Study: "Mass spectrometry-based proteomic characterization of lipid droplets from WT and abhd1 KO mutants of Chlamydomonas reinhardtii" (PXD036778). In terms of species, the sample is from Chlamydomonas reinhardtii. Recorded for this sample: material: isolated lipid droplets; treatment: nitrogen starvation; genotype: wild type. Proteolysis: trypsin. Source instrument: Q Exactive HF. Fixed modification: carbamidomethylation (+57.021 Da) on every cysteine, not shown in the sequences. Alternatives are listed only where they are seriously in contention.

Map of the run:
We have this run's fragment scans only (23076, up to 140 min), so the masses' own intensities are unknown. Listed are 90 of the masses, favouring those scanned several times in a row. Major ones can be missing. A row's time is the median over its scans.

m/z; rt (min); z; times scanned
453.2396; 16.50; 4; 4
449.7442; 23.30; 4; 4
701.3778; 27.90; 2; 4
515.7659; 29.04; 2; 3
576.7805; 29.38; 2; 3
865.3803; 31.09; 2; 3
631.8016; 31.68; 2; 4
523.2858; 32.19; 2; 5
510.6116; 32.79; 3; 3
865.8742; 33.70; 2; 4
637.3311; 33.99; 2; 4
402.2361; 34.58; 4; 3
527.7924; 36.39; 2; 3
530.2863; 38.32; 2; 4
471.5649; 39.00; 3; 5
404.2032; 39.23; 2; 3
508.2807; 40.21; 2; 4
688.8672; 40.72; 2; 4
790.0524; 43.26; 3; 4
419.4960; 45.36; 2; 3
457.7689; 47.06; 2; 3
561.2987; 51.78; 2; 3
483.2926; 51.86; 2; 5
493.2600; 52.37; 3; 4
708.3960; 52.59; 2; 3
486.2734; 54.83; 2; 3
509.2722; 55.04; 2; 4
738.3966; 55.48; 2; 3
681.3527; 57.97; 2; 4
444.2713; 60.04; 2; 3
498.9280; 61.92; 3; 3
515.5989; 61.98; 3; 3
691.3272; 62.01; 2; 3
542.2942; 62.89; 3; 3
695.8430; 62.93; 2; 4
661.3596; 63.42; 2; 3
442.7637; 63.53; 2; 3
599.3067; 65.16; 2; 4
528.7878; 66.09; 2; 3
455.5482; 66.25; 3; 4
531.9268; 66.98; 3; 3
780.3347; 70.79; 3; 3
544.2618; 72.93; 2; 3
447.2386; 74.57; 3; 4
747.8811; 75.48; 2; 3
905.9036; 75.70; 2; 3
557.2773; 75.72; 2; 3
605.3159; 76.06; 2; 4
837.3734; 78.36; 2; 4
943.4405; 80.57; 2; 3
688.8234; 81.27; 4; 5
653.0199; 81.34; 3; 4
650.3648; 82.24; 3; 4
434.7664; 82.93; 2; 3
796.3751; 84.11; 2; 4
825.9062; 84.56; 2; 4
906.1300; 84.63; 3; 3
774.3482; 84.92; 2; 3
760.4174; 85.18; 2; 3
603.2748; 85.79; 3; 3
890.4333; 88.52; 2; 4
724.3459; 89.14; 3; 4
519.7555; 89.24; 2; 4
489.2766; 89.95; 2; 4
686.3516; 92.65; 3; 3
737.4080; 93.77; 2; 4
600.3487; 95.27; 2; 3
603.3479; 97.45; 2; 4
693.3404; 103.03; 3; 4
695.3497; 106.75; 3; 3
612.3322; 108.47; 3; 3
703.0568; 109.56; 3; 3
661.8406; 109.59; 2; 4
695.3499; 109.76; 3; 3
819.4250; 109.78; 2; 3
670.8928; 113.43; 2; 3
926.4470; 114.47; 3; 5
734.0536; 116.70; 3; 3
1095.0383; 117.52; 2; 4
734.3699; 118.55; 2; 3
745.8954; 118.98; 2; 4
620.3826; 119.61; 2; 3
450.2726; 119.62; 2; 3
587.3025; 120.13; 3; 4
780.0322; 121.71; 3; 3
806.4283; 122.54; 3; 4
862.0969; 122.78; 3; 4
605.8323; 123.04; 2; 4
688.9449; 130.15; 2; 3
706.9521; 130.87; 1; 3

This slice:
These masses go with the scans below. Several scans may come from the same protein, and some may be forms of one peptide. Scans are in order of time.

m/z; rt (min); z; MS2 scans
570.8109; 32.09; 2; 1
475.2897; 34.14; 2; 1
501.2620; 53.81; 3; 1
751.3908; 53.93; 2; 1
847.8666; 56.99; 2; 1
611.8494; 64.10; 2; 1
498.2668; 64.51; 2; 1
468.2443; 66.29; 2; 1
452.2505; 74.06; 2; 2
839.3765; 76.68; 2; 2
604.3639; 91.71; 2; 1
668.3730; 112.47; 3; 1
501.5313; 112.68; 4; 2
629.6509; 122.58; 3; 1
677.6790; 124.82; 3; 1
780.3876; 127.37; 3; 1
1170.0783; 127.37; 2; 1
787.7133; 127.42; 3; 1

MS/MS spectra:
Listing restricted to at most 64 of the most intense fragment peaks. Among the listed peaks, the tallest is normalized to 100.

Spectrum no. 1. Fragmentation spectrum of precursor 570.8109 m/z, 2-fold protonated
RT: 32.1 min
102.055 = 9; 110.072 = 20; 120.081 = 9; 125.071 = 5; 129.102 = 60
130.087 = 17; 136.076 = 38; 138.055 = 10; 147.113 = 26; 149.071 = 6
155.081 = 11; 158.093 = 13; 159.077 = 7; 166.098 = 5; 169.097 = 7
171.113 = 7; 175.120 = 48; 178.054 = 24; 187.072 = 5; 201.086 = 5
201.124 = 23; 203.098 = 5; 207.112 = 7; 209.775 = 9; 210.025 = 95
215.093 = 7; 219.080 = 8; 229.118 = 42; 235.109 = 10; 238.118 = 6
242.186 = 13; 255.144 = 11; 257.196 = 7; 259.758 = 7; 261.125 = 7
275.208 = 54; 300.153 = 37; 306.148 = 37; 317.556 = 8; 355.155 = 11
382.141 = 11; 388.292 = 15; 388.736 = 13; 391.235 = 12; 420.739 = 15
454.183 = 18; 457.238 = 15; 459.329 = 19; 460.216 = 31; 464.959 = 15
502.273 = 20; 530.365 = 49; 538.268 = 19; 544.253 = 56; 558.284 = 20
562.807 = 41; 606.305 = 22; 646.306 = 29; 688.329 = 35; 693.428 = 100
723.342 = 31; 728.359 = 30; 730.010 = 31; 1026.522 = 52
Top candidate: LDAM(ox)YAAIKK with an M+1 precursor
Probability correct: 99%
Identified fragments: y1-H2O+ at 129.102; y1-NH3+ at 130.087; immonium Y at 136.076; y1+ at 147.113; a2+ at 201.124; b2+ at 229.118; y2-H2O+ at 257.196; y2+ at 275.208; b3+ at 300.153; internal AM(ox)Y at 382.141; y3+ at 388.292; y7-CH4SO++ at 388.736; y7++ at 420.739; y4+ at 459.329; y5+ at 530.365; b7-CH4SO+ at 688.329; y6+ at 693.428; y9+ at 1026.522

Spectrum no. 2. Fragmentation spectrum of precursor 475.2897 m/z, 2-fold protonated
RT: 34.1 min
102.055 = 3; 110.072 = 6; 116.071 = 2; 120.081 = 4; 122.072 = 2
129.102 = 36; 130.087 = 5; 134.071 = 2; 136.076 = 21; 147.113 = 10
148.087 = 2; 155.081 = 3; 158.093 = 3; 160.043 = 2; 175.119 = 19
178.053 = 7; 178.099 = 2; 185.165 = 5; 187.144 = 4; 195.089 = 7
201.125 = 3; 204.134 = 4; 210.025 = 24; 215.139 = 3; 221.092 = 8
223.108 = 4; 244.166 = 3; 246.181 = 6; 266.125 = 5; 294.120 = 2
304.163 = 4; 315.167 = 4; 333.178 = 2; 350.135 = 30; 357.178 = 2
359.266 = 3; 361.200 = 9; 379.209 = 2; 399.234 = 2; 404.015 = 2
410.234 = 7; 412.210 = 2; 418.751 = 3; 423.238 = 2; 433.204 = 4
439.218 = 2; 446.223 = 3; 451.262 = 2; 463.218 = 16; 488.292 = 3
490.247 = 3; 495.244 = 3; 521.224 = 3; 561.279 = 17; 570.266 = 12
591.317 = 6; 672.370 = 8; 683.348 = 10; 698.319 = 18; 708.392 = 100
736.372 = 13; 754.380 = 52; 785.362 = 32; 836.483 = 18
Top candidate: LKGYEIVK
Probability correct: 95%
Identified fragments: immonium E at 102.055; y1-H2O+ at 129.102; y1-NH3+ at 130.087; immonium Y at 136.076; y1+ at 147.113; y2+ at 246.181; internal GYE at 350.135; y3+ at 359.266; y7-NH3++ at 410.234; y7++ at 418.751; internal GYEI at 463.218; b5+ at 591.317; y6+ at 708.392; y7+ at 836.483

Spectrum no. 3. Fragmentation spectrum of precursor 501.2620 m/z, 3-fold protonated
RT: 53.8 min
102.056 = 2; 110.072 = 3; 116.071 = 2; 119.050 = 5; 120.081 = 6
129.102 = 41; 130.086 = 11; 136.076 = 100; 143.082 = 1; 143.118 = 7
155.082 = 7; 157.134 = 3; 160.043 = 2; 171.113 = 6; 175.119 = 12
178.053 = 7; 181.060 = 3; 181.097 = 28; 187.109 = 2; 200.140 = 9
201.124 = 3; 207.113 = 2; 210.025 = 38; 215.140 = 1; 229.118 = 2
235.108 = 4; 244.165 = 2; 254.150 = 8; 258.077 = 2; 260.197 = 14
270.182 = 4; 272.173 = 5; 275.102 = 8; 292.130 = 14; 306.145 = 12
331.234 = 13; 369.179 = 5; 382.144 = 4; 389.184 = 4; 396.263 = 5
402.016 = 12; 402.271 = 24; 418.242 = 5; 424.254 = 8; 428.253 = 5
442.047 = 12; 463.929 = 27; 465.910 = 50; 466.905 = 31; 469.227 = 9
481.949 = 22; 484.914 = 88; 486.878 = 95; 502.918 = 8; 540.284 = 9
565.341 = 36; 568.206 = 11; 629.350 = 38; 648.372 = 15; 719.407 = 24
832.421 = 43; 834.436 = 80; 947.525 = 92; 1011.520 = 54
Top candidate: YQAKLDAM(ox)YAAIK
Probability correct: 99%
Identified fragments: y1-H2O+ at 129.102; y1-NH3+ at 130.086; immonium Y at 136.076; y2+ at 260.197; b2-NH3+ at 275.102; b2+ at 292.130; internal YAA at 306.145; y3+ at 331.234; internal AM(ox)Y at 382.144; y4+ at 402.271; internal AKLD at 428.253; b8++ at 469.227; y5+ at 565.341; y6-CH4SO+ at 648.372; y7-CH4SO+ at 719.407; y8-CH4SO+ at 834.436; y9-CH4SO+ at 947.525; y9+ at 1011.520

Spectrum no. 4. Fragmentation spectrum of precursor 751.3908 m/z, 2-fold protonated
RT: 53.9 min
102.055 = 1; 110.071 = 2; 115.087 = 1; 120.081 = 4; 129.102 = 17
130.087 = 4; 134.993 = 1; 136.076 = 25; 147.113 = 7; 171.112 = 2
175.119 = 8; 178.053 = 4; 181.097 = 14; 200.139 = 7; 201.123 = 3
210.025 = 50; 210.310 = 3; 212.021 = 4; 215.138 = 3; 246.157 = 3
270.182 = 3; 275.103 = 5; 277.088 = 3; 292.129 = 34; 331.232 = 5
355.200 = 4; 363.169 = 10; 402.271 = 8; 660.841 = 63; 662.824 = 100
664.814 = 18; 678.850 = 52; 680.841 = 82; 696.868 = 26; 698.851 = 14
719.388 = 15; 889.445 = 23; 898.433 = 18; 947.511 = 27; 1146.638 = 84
The same neutral mass as scan 3, at another charge and at about the same time. The peaks in common include that scan's b2+, y3+ and y4+.
Top candidate: YQAKLDAM(ox)YAAIK
Probability correct: 98%
Identified fragments: y1-H2O+ at 129.102; y1-NH3+ at 130.087; immonium Y at 136.076; y1+ at 147.113; b2-NH3+ at 275.103; b2+ at 292.129; y3+ at 331.232; b3+ at 363.169; y4+ at 402.271; precursor-CH4SO++ at 719.388; y8+ at 898.433

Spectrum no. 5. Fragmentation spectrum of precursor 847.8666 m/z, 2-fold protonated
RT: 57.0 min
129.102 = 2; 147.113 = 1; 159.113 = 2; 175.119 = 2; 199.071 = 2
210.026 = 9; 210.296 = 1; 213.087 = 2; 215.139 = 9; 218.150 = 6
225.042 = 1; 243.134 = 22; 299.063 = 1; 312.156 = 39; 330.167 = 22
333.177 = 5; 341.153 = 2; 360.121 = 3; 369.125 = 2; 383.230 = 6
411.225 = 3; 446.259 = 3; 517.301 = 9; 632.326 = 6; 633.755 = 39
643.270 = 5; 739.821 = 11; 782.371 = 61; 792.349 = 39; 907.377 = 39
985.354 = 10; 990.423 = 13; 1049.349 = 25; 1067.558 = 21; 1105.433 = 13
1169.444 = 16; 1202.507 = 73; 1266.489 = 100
Top candidate: LESVPDM(ox)N(deam)CDALDAK
Probability correct: 99%
Identified fragments: y1-H2O+ at 129.102; y1+ at 147.113; internal PD at 213.087; a2+ at 215.139; y2+ at 218.150; b2+ at 243.134; b3-H2O+ at 312.156; b3+ at 330.167; y3+ at 333.177; internal PDM(ox) at 360.121; b4-H2O+ at 411.225; y4+ at 446.259; y5+ at 517.301; y6+ at 632.326; y11++ at 633.755; y7+ at 792.349; y8+ at 907.377; y9-CH4SO+ at 990.423; y10+ at 1169.444; y11-CH4SO+ at 1202.507; y11+ at 1266.489

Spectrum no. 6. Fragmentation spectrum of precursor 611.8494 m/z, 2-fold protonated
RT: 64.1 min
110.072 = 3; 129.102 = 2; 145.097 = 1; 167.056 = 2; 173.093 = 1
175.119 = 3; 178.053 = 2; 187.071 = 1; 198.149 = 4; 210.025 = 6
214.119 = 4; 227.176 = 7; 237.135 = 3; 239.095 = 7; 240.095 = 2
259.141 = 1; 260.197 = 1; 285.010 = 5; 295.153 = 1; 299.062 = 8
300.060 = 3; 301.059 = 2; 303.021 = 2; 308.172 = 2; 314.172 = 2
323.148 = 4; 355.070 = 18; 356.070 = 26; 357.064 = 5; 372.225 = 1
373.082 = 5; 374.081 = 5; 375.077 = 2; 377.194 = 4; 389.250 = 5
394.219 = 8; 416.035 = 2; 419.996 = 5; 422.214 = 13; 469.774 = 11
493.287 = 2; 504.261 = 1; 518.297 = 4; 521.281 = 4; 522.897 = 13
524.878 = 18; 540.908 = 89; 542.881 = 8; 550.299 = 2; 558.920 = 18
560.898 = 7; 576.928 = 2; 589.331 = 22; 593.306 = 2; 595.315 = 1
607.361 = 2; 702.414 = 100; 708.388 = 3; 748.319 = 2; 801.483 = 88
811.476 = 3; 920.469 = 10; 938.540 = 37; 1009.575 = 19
Top candidate: VNAHVLAELTR
Probability correct: 99%
Identified fragments: immonium H at 110.072; y1+ at 175.119; b2+ at 214.119; internal HV at 237.135; y2-NH3+ at 259.141; internal AHV at 308.172; internal LAE at 314.172; internal NAH at 323.148; y3-NH3+ at 372.225; y3+ at 389.250; a4+ at 394.219; b4+ at 422.214; y8++ at 469.774; a5+ at 493.287; b5-NH3+ at 504.261; y4+ at 518.297; b5+ at 521.281; y5+ at 589.331; y6+ at 702.414; y7+ at 801.483; y8+ at 938.540; y9+ at 1009.575

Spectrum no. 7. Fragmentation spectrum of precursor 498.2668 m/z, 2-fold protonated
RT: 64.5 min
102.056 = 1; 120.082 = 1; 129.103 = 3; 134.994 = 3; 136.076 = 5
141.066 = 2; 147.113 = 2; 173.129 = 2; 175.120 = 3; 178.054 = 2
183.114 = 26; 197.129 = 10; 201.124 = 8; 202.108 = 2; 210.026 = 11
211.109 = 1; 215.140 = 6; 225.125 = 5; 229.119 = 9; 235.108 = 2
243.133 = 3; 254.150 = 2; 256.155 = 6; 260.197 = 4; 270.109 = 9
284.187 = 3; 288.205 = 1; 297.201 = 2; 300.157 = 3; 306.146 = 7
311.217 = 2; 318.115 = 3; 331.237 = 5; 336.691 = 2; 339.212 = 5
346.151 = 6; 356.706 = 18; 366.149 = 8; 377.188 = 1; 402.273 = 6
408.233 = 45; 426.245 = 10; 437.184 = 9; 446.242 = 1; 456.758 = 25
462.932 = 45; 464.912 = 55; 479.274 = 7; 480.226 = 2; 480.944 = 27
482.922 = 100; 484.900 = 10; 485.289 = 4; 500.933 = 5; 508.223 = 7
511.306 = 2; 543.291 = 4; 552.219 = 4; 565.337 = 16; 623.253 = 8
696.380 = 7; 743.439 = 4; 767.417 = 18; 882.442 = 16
Relative to scan 3, the neutral mass is about 506.25 Da lighter. The peaks in common include scan 3's y2+, y3+, y4+ and y5+.
Top candidate: LDAMYAAIK
Probability correct: 99%
Identified fragments: y1-H2O+ at 129.103; immonium Y at 136.076; y1+ at 147.113; a2+ at 201.124; b2-H2O+ at 211.109; b2+ at 229.119; y2+ at 260.197; b3+ at 300.157; y3+ at 331.237; y4+ at 402.273; y5+ at 565.337; y6+ at 696.380; y7+ at 767.417; y8+ at 882.442

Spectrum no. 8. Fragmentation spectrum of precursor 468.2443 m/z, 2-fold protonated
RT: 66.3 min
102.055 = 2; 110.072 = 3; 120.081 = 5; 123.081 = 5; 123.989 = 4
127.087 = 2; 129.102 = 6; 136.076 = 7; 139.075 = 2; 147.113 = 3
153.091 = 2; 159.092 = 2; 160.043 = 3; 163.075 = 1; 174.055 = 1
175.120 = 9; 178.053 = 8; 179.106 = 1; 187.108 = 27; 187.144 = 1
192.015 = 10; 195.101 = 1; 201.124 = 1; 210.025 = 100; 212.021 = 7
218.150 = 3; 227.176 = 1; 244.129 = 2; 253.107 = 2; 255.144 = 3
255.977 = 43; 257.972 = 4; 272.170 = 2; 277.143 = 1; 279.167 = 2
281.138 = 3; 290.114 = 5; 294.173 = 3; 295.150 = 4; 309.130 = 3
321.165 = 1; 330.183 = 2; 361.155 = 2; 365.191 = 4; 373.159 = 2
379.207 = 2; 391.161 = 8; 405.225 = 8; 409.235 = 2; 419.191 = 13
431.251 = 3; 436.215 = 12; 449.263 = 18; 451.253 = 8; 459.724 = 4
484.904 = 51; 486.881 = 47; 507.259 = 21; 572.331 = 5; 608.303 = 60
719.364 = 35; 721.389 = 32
Top candidate: DVITAW(diox)AK
Probability correct: 90%
Identified fragments: y1-H2O+ at 129.102; y1+ at 147.113; immonium W at 159.092; a2+ at 187.108; y2-NH3+ at 201.124; y2+ at 218.150; internal TAW(diox) at 391.161; y3-NH3+ at 419.191; y3+ at 436.215; y4+ at 507.259; y5+ at 608.303; y6+ at 721.389

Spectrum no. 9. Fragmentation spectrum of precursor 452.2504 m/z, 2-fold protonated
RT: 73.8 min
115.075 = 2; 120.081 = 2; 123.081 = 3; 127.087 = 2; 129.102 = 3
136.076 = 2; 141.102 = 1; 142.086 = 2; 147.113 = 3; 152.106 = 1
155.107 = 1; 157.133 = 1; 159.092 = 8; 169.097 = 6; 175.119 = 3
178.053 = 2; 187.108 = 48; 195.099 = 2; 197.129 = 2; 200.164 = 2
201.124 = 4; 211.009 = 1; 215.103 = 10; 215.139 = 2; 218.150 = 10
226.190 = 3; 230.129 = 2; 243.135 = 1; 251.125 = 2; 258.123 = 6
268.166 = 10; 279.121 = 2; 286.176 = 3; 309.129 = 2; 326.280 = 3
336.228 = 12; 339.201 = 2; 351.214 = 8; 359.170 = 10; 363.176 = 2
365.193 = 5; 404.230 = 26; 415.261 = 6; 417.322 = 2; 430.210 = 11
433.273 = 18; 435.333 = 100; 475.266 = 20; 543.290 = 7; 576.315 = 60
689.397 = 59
Relative to scan 8, this peptide measures about 31.99 Da lighter. Shared peaks include scan 8's y1+ and y2+. Shifted by that mass: scan 8's y3+ to 404.230, y4+ to 475.266, y5+ to 576.315, y6+ to 689.397.
Top candidate: DVITAWAK
Probability correct: 99%
Identified fragments: y1-H2O+ at 129.102; y1+ at 147.113; immonium W at 159.092; a2+ at 187.108; internal IT-H2O at 197.129; y2-NH3+ at 201.124; b2+ at 215.103; internal IT at 215.139; y2+ at 218.150; internal AW-CO at 230.129; internal AW at 258.123; internal ITA-H2O at 268.166; internal ITA at 286.176; internal TAW at 359.170; y3+ at 404.230; internal TAWA at 430.210; y4+ at 475.266; y5+ at 576.315; y6+ at 689.397

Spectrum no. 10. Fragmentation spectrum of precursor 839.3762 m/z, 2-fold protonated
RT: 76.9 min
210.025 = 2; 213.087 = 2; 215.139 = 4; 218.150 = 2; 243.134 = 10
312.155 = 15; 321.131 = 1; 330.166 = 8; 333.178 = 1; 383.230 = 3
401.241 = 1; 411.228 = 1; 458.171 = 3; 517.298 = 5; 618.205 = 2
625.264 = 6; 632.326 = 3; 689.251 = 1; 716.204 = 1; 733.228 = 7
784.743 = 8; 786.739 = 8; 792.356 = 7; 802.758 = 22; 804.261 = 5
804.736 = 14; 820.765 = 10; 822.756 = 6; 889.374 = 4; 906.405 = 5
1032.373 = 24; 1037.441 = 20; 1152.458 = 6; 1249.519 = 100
Against scan 5, this peptide measures about 16.98 Da lighter. The peaks in common include that scan's b2+, b3+, y2+, y3+, y5+, y6+ and y7+. Shifted by that mass, divided by the ion's charge: scan 5's y10+ to 1152.458, y11+ to 1249.519, y11++ to 625.264.
Top candidate: LESVPDMNCDALDAK
Probability correct: 99%
Identified fragments: internal PD at 213.087; a2+ at 215.139; y2+ at 218.150; b2+ at 243.134; b3-H2O+ at 312.155; b3+ at 330.166; y3+ at 333.178; b4-H2O+ at 411.228; internal PDMN at 458.171; y5+ at 517.298; internal PDMNC at 618.205; y11++ at 625.264; y6+ at 632.326; internal PDMNCD at 733.228; y7+ at 792.356; y8-NH3+ at 889.374; y8+ at 906.405; y9+ at 1037.441; y10+ at 1152.458; y11+ at 1249.519

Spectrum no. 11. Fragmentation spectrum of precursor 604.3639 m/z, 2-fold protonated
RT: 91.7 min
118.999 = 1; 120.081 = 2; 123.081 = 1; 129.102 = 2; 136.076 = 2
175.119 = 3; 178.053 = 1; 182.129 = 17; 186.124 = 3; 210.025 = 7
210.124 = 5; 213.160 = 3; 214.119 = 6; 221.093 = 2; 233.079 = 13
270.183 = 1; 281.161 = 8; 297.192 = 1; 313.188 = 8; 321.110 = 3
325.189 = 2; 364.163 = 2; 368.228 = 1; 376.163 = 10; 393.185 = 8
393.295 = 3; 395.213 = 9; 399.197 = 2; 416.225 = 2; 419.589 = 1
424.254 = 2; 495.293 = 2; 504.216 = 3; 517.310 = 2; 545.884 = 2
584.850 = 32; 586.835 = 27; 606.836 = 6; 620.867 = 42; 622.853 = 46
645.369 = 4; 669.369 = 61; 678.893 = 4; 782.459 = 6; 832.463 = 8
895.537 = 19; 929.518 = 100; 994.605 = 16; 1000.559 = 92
Top candidate: NVVLLPGVPGSR
Probability correct: 99%
Identified fragments: y1+ at 175.119; a2+ at 186.124; b2+ at 214.119; b3+ at 313.188; y4-NH3+ at 399.197; y4+ at 416.225; y7+ at 669.369; y8+ at 782.459; y9+ at 895.537; y10+ at 994.605

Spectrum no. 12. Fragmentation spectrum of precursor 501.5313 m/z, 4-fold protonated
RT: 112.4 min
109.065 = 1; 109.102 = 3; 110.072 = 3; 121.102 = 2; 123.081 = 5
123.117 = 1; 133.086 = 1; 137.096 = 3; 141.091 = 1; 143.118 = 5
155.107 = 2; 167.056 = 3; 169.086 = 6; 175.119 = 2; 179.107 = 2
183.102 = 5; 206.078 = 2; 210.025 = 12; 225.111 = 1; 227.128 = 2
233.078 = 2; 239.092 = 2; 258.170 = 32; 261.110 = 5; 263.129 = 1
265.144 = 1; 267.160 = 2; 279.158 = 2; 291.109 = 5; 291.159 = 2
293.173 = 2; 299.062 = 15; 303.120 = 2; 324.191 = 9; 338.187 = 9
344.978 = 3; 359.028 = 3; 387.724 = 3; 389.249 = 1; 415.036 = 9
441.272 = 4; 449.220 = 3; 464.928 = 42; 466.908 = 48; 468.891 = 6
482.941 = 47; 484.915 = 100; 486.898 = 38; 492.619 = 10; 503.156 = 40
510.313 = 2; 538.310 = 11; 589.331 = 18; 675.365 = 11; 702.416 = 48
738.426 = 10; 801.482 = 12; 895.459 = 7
Against scan 6, the neutral mass is about 780.41 Da heavier. The peaks in common include that scan's y1+, y3+, y5+, y6+ and y7+.
Top candidate: GLLEDPRVNAHVLAELTR
Probability correct: 90%
Identified fragments: immonium H at 110.072; a2+ at 143.118; y1+ at 175.119; y3+ at 389.249; y13+++ at 492.619; y5+ at 589.331; y6+ at 702.416; y13++ at 738.426; y7+ at 801.482

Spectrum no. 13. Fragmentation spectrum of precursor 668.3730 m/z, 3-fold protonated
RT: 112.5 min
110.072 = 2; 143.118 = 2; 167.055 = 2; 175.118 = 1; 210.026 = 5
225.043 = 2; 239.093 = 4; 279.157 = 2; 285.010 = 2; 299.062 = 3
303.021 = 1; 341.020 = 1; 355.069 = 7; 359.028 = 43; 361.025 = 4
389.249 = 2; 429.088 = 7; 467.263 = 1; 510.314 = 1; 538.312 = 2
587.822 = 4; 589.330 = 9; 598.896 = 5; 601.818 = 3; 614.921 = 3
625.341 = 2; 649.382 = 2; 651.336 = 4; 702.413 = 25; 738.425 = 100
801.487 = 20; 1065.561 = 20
Same neutral mass as scan 12, at another charge and at about the same time. The peaks in common include scan 12's y1+, y3+, y5+, y6+, y7+ and y13++.
Top candidate: GLLEDPRVNAHVLAELTR
Probability correct: 90%
Identified fragments: immonium H at 110.072; a2+ at 143.118; y1+ at 175.118; y3+ at 389.249; internal PRVNA at 538.312; y5+ at 589.330; b11++ at 601.818; y6+ at 702.413; y13++ at 738.425; y7+ at 801.487; b10+ at 1065.561

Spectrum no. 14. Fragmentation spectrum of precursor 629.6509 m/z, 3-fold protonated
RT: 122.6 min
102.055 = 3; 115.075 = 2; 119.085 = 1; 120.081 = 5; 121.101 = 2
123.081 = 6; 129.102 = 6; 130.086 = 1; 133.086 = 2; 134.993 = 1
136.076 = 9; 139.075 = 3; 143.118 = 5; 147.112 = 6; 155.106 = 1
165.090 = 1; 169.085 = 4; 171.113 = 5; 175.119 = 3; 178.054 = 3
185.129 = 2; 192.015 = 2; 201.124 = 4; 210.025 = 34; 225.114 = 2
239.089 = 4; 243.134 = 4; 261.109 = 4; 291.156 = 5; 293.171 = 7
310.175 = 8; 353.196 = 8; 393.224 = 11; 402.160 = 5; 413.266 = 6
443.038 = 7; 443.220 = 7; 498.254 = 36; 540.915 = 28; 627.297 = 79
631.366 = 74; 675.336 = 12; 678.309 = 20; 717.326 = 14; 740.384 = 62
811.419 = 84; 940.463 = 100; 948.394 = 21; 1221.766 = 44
Top candidate: LSQGEYVAVEALESTYK
Probability correct: 99%
Identified fragments: immonium E at 102.055; y1-H2O+ at 129.102; y1-NH3+ at 130.086; immonium Y at 136.076; internal VA-CO at 143.118; y1+ at 147.112; internal VA at 171.113; internal AL at 185.129; b2+ at 201.124; internal LE at 243.134; y2+ at 310.175; internal SQGE at 402.160; y4+ at 498.254; y5+ at 627.297; b6+ at 678.309; y6+ at 740.384; y7+ at 811.419; y8+ at 940.463

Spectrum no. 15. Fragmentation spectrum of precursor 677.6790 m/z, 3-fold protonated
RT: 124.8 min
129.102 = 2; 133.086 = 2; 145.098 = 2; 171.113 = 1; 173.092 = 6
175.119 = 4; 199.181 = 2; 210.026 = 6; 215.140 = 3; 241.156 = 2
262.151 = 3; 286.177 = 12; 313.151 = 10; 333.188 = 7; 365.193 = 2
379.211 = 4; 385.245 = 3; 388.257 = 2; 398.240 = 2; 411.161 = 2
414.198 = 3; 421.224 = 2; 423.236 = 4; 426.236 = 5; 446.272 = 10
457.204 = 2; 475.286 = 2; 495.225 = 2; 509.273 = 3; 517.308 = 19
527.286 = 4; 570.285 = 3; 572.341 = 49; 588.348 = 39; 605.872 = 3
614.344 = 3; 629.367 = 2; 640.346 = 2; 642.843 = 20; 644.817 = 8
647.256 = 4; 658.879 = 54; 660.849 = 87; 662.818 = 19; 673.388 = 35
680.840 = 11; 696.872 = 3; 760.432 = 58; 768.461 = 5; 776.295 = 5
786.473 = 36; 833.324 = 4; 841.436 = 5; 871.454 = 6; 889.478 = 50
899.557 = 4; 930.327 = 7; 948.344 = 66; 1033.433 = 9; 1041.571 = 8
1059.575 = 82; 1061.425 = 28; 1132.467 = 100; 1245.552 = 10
Top candidate: DGW(diox)FHTGDIAILTPSGAIK
Probability correct: 80%
Could also be: something else (20%)
Identified fragments: y1-H2O+ at 129.102; internal PSGA at 313.151; y4+ at 388.257; internal HTGD at 411.161; internal PSGAI at 426.236; y5+ at 475.286; y6+ at 572.341; y7+ at 673.388; y8-H2O+ at 768.461; b6+ at 776.295; y8+ at 786.473; b7+ at 833.324; y9+ at 899.557; b8-H2O+ at 930.327; b8+ at 948.344; a9+ at 1033.433; b9+ at 1061.425; b10+ at 1132.467; b11+ at 1245.552

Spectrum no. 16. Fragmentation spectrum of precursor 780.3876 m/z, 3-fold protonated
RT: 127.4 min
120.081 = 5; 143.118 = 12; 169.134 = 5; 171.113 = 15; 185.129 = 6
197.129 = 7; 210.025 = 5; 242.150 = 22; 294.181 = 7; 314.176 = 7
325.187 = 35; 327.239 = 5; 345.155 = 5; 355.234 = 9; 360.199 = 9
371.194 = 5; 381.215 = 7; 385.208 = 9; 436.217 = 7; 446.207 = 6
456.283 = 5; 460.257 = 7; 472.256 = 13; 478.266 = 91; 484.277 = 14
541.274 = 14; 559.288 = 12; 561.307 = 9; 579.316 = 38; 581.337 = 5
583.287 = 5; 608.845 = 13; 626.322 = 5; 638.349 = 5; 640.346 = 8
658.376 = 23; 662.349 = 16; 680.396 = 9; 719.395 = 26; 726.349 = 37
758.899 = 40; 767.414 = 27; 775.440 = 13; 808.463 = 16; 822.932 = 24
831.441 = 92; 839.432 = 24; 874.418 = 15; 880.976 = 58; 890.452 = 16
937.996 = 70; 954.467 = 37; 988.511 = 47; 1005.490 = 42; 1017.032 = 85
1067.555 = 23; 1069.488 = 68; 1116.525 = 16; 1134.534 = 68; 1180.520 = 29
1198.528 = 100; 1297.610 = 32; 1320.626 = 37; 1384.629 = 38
Top candidate: AVALEPVQFSVEDDLM(ox)TPSFK
Probability correct: 99%
Identified fragments: immonium F at 120.081; a2+ at 143.118; internal PV-CO at 169.134; b2+ at 171.113; internal AL at 185.129; internal PV at 197.129; b3+ at 242.150; y2+ at 294.181; internal PVQ at 325.187; a4+ at 327.239; b4+ at 355.234; y3+ at 381.215; a5+ at 456.283; y4-H2O+ at 460.257; internal PVQF at 472.256; y4+ at 478.266; b5+ at 484.277; internal PVQFS at 559.288; y5-H2O+ at 561.307; y5+ at 579.316; y6-CH4SO+ at 662.349; b7+ at 680.396; y6+ at 726.349; y7-CH4SO+ at 775.440; b8+ at 808.463; y7+ at 839.432; y8+ at 954.467; y9-CH4SO+ at 1005.490; y9+ at 1069.488; y10-CH4SO+ at 1134.534; y10-H2O+ at 1180.520; y10+ at 1198.528; y11+ at 1297.610; y12-CH4SO+ at 1320.626; y12+ at 1384.629

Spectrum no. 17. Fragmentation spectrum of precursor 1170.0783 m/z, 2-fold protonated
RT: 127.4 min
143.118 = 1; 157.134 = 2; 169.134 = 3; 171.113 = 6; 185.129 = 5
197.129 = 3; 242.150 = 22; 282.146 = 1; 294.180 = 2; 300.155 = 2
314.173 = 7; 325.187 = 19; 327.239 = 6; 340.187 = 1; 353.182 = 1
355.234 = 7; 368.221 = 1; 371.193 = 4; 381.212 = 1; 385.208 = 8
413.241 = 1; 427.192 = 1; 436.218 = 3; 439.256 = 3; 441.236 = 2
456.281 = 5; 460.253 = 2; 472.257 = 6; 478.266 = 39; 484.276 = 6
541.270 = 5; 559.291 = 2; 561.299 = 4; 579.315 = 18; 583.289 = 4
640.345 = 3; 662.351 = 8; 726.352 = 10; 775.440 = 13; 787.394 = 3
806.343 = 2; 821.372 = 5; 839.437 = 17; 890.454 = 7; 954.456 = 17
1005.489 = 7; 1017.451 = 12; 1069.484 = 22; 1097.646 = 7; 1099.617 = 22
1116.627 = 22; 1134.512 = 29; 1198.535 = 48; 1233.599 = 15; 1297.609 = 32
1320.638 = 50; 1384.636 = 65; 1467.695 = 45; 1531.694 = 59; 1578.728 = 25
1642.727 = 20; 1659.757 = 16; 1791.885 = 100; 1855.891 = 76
Same neutral mass as scan 16, in a different charge state and at about the same time. Shared peaks include that scan's y5+, y6+, y7+, y8+, y9+, y10+, y11+ and y12+.
Top candidate: AVALEPVQFSVEDDLM(ox)TPSFK
Probability correct: 99%
Identified fragments: a2+ at 143.118; internal AL-CO at 157.134; internal PV-CO at 169.134; b2+ at 171.113; internal AL at 185.129; internal PV at 197.129; b3+ at 242.150; y2+ at 294.180; internal ALE at 314.173; internal PVQ at 325.187; a4+ at 327.239; internal LEP at 340.187; b4+ at 355.234; y3+ at 381.212; internal VALE at 413.241; internal LEPV at 439.256; a5+ at 456.281; y4-H2O+ at 460.253; internal PVQF at 472.257; y4+ at 478.266; b5+ at 484.276; internal PVQFS at 559.291; y5-H2O+ at 561.299; y5+ at 579.315; y6-CH4SO+ at 662.351; y6+ at 726.352; y7-CH4SO+ at 775.440; y14-H2O++ at 821.372; y7+ at 839.437; y8+ at 954.456; y9-CH4SO+ at 1005.489; y9+ at 1069.484; y10+ at 1198.535; y11-CH4SO+ at 1233.599; y11+ at 1297.609; y12-CH4SO+ at 1320.638; y12+ at 1384.636; y13-CH4SO+ at 1467.695; y13+ at 1531.694; y14-NH3+ at 1642.727; y14+ at 1659.757; y16-CH4SO+ at 1791.885; y16+ at 1855.891

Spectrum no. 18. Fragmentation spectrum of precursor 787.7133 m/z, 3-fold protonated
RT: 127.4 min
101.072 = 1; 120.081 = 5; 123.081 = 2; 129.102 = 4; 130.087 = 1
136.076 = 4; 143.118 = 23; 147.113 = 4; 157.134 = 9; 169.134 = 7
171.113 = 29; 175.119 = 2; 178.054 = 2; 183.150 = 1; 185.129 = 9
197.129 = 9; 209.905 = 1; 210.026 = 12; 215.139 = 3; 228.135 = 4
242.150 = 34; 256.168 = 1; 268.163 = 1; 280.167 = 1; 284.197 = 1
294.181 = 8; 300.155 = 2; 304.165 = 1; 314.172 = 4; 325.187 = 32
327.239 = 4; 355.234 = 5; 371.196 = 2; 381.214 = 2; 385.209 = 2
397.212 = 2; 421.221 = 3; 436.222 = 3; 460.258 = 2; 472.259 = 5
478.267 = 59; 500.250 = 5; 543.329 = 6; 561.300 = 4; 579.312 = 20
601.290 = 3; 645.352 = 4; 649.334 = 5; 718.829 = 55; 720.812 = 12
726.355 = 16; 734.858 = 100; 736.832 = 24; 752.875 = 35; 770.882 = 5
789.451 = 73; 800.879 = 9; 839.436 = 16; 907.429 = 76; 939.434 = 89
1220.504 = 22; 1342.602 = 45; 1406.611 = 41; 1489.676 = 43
Relative to scan 17, the neutral mass is about 21.98 Da heavier. Shared peaks include scan 17's b3+, b4+, y2+, y3+, y4+, y5+, y6+ and y7+. Moved by the same mass: scan 17's y10+ to 1220.504, y12+ to 1406.611.
Top candidate: AVALEPVQFSVEDDLM(ox)TPSFK with a sodium ion in place of a proton (+21.982 Da); the site is not settled
Probability correct: 90%
Identified fragments: immonium Q at 101.072; immonium F at 120.081; y1-H2O+ at 129.102; y1-NH3+ at 130.087; a2+ at 143.118; y1+ at 147.113; b2+ at 171.113; b3+ at 242.150; internal VAL at 284.197; y2+ at 294.181; internal ALE at 314.172; internal PVQ at 325.187; a4+ at 327.239; b4+ at 355.234; y3+ at 381.214; y4-H2O+ at 460.258; internal PVQF at 472.259; y4+ at 478.267; y5-H2O+ at 561.300; y5+ at 579.312; y6+ at 726.355; y7+ at 839.436; y16-CH4SO++ at 907.429; y16++ at 939.434; y10+ at 1220.504; y12+ at 1406.611; y13-CH4SO+ at 1489.676

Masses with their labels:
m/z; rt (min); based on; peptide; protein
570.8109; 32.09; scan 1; LDAM(ox)YAAIKK with an M+1 precursor; Long-chain-fatty-acid--CoA ligase (A0A2K3CZB8)
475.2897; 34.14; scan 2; LKGYEIVK; Long-chain-fatty-acid--CoA ligase (A0A2K3CZB8)
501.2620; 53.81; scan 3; YQAKLDAM(ox)YAAIK; Long-chain-fatty-acid--CoA ligase (A0A2K3CZB8)
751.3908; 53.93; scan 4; YQAKLDAM(ox)YAAIK; Long-chain-fatty-acid--CoA ligase (A0A2K3CZB8)
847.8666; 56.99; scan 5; LESVPDM(ox)N(deam)CDALDAK; Long-chain-fatty-acid--CoA ligase (A0A2K3CZB8)
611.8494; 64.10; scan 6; VNAHVLAELTR; Long-chain-fatty-acid--CoA ligase (A0A2K3CZB8)
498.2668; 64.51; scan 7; LDAMYAAIK; Long-chain-fatty-acid--CoA ligase (A0A2K3CZB8)
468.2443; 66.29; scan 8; DVITAW(diox)AK; Long-chain-fatty-acid--CoA ligase (A0A2K3CZB8)
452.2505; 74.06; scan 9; DVITAWAK; Long-chain-fatty-acid--CoA ligase (A0A2K3CZB8)
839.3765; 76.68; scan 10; LESVPDMNCDALDAK; Long-chain-fatty-acid--CoA ligase (A0A2K3CZB8)
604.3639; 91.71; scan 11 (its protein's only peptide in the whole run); NVVLLPGVPGSR; AB hydrolase-1 domain-containing protein (A0A2K3DZ63) (rests on one peptide)
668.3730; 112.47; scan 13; GLLEDPRVNAHVLAELTR; Long-chain-fatty-acid--CoA ligase (A0A2K3CZB8)
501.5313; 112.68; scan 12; GLLEDPRVNAHVLAELTR; Long-chain-fatty-acid--CoA ligase (A0A2K3CZB8)
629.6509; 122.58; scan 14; LSQGEYVAVEALESTYK; Long-chain-fatty-acid--CoA ligase (A0A2K3CZB8)
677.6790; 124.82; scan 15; DGW(diox)FHTGDIAILTPSGAIK (uncertain); Long-chain-fatty-acid--CoA ligase (A0A2K3CZB8), if the peptide is right
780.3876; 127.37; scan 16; AVALEPVQFSVEDDLM(ox)TPSFK; Long-chain-fatty-acid--CoA ligase (A0A2K3CZB8)
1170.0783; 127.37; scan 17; AVALEPVQFSVEDDLM(ox)TPSFK; Long-chain-fatty-acid--CoA ligase (A0A2K3CZB8)
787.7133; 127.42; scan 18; AVALEPVQFSVEDDLM(ox)TPSFK with a sodium ion in place of a proton (+21.982 Da) (unlocalised); Long-chain-fatty-acid--CoA ligase (A0A2K3CZB8)

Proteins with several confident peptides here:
- Scans 1, 2, 3, 4, 5, 6, 7, 8, 9, 10, 12, 13, 14, 16, 17 and 18: 10 peptides of Long-chain-fatty-acid--CoA ligase (CHLRE_13g566650v5, A0A2K3CZB8). These scans cover residues 453-467, 527-543, 571-578, 589-606, 613-641 and 651-664 of its 672 residues. Scan 15 may belong here too.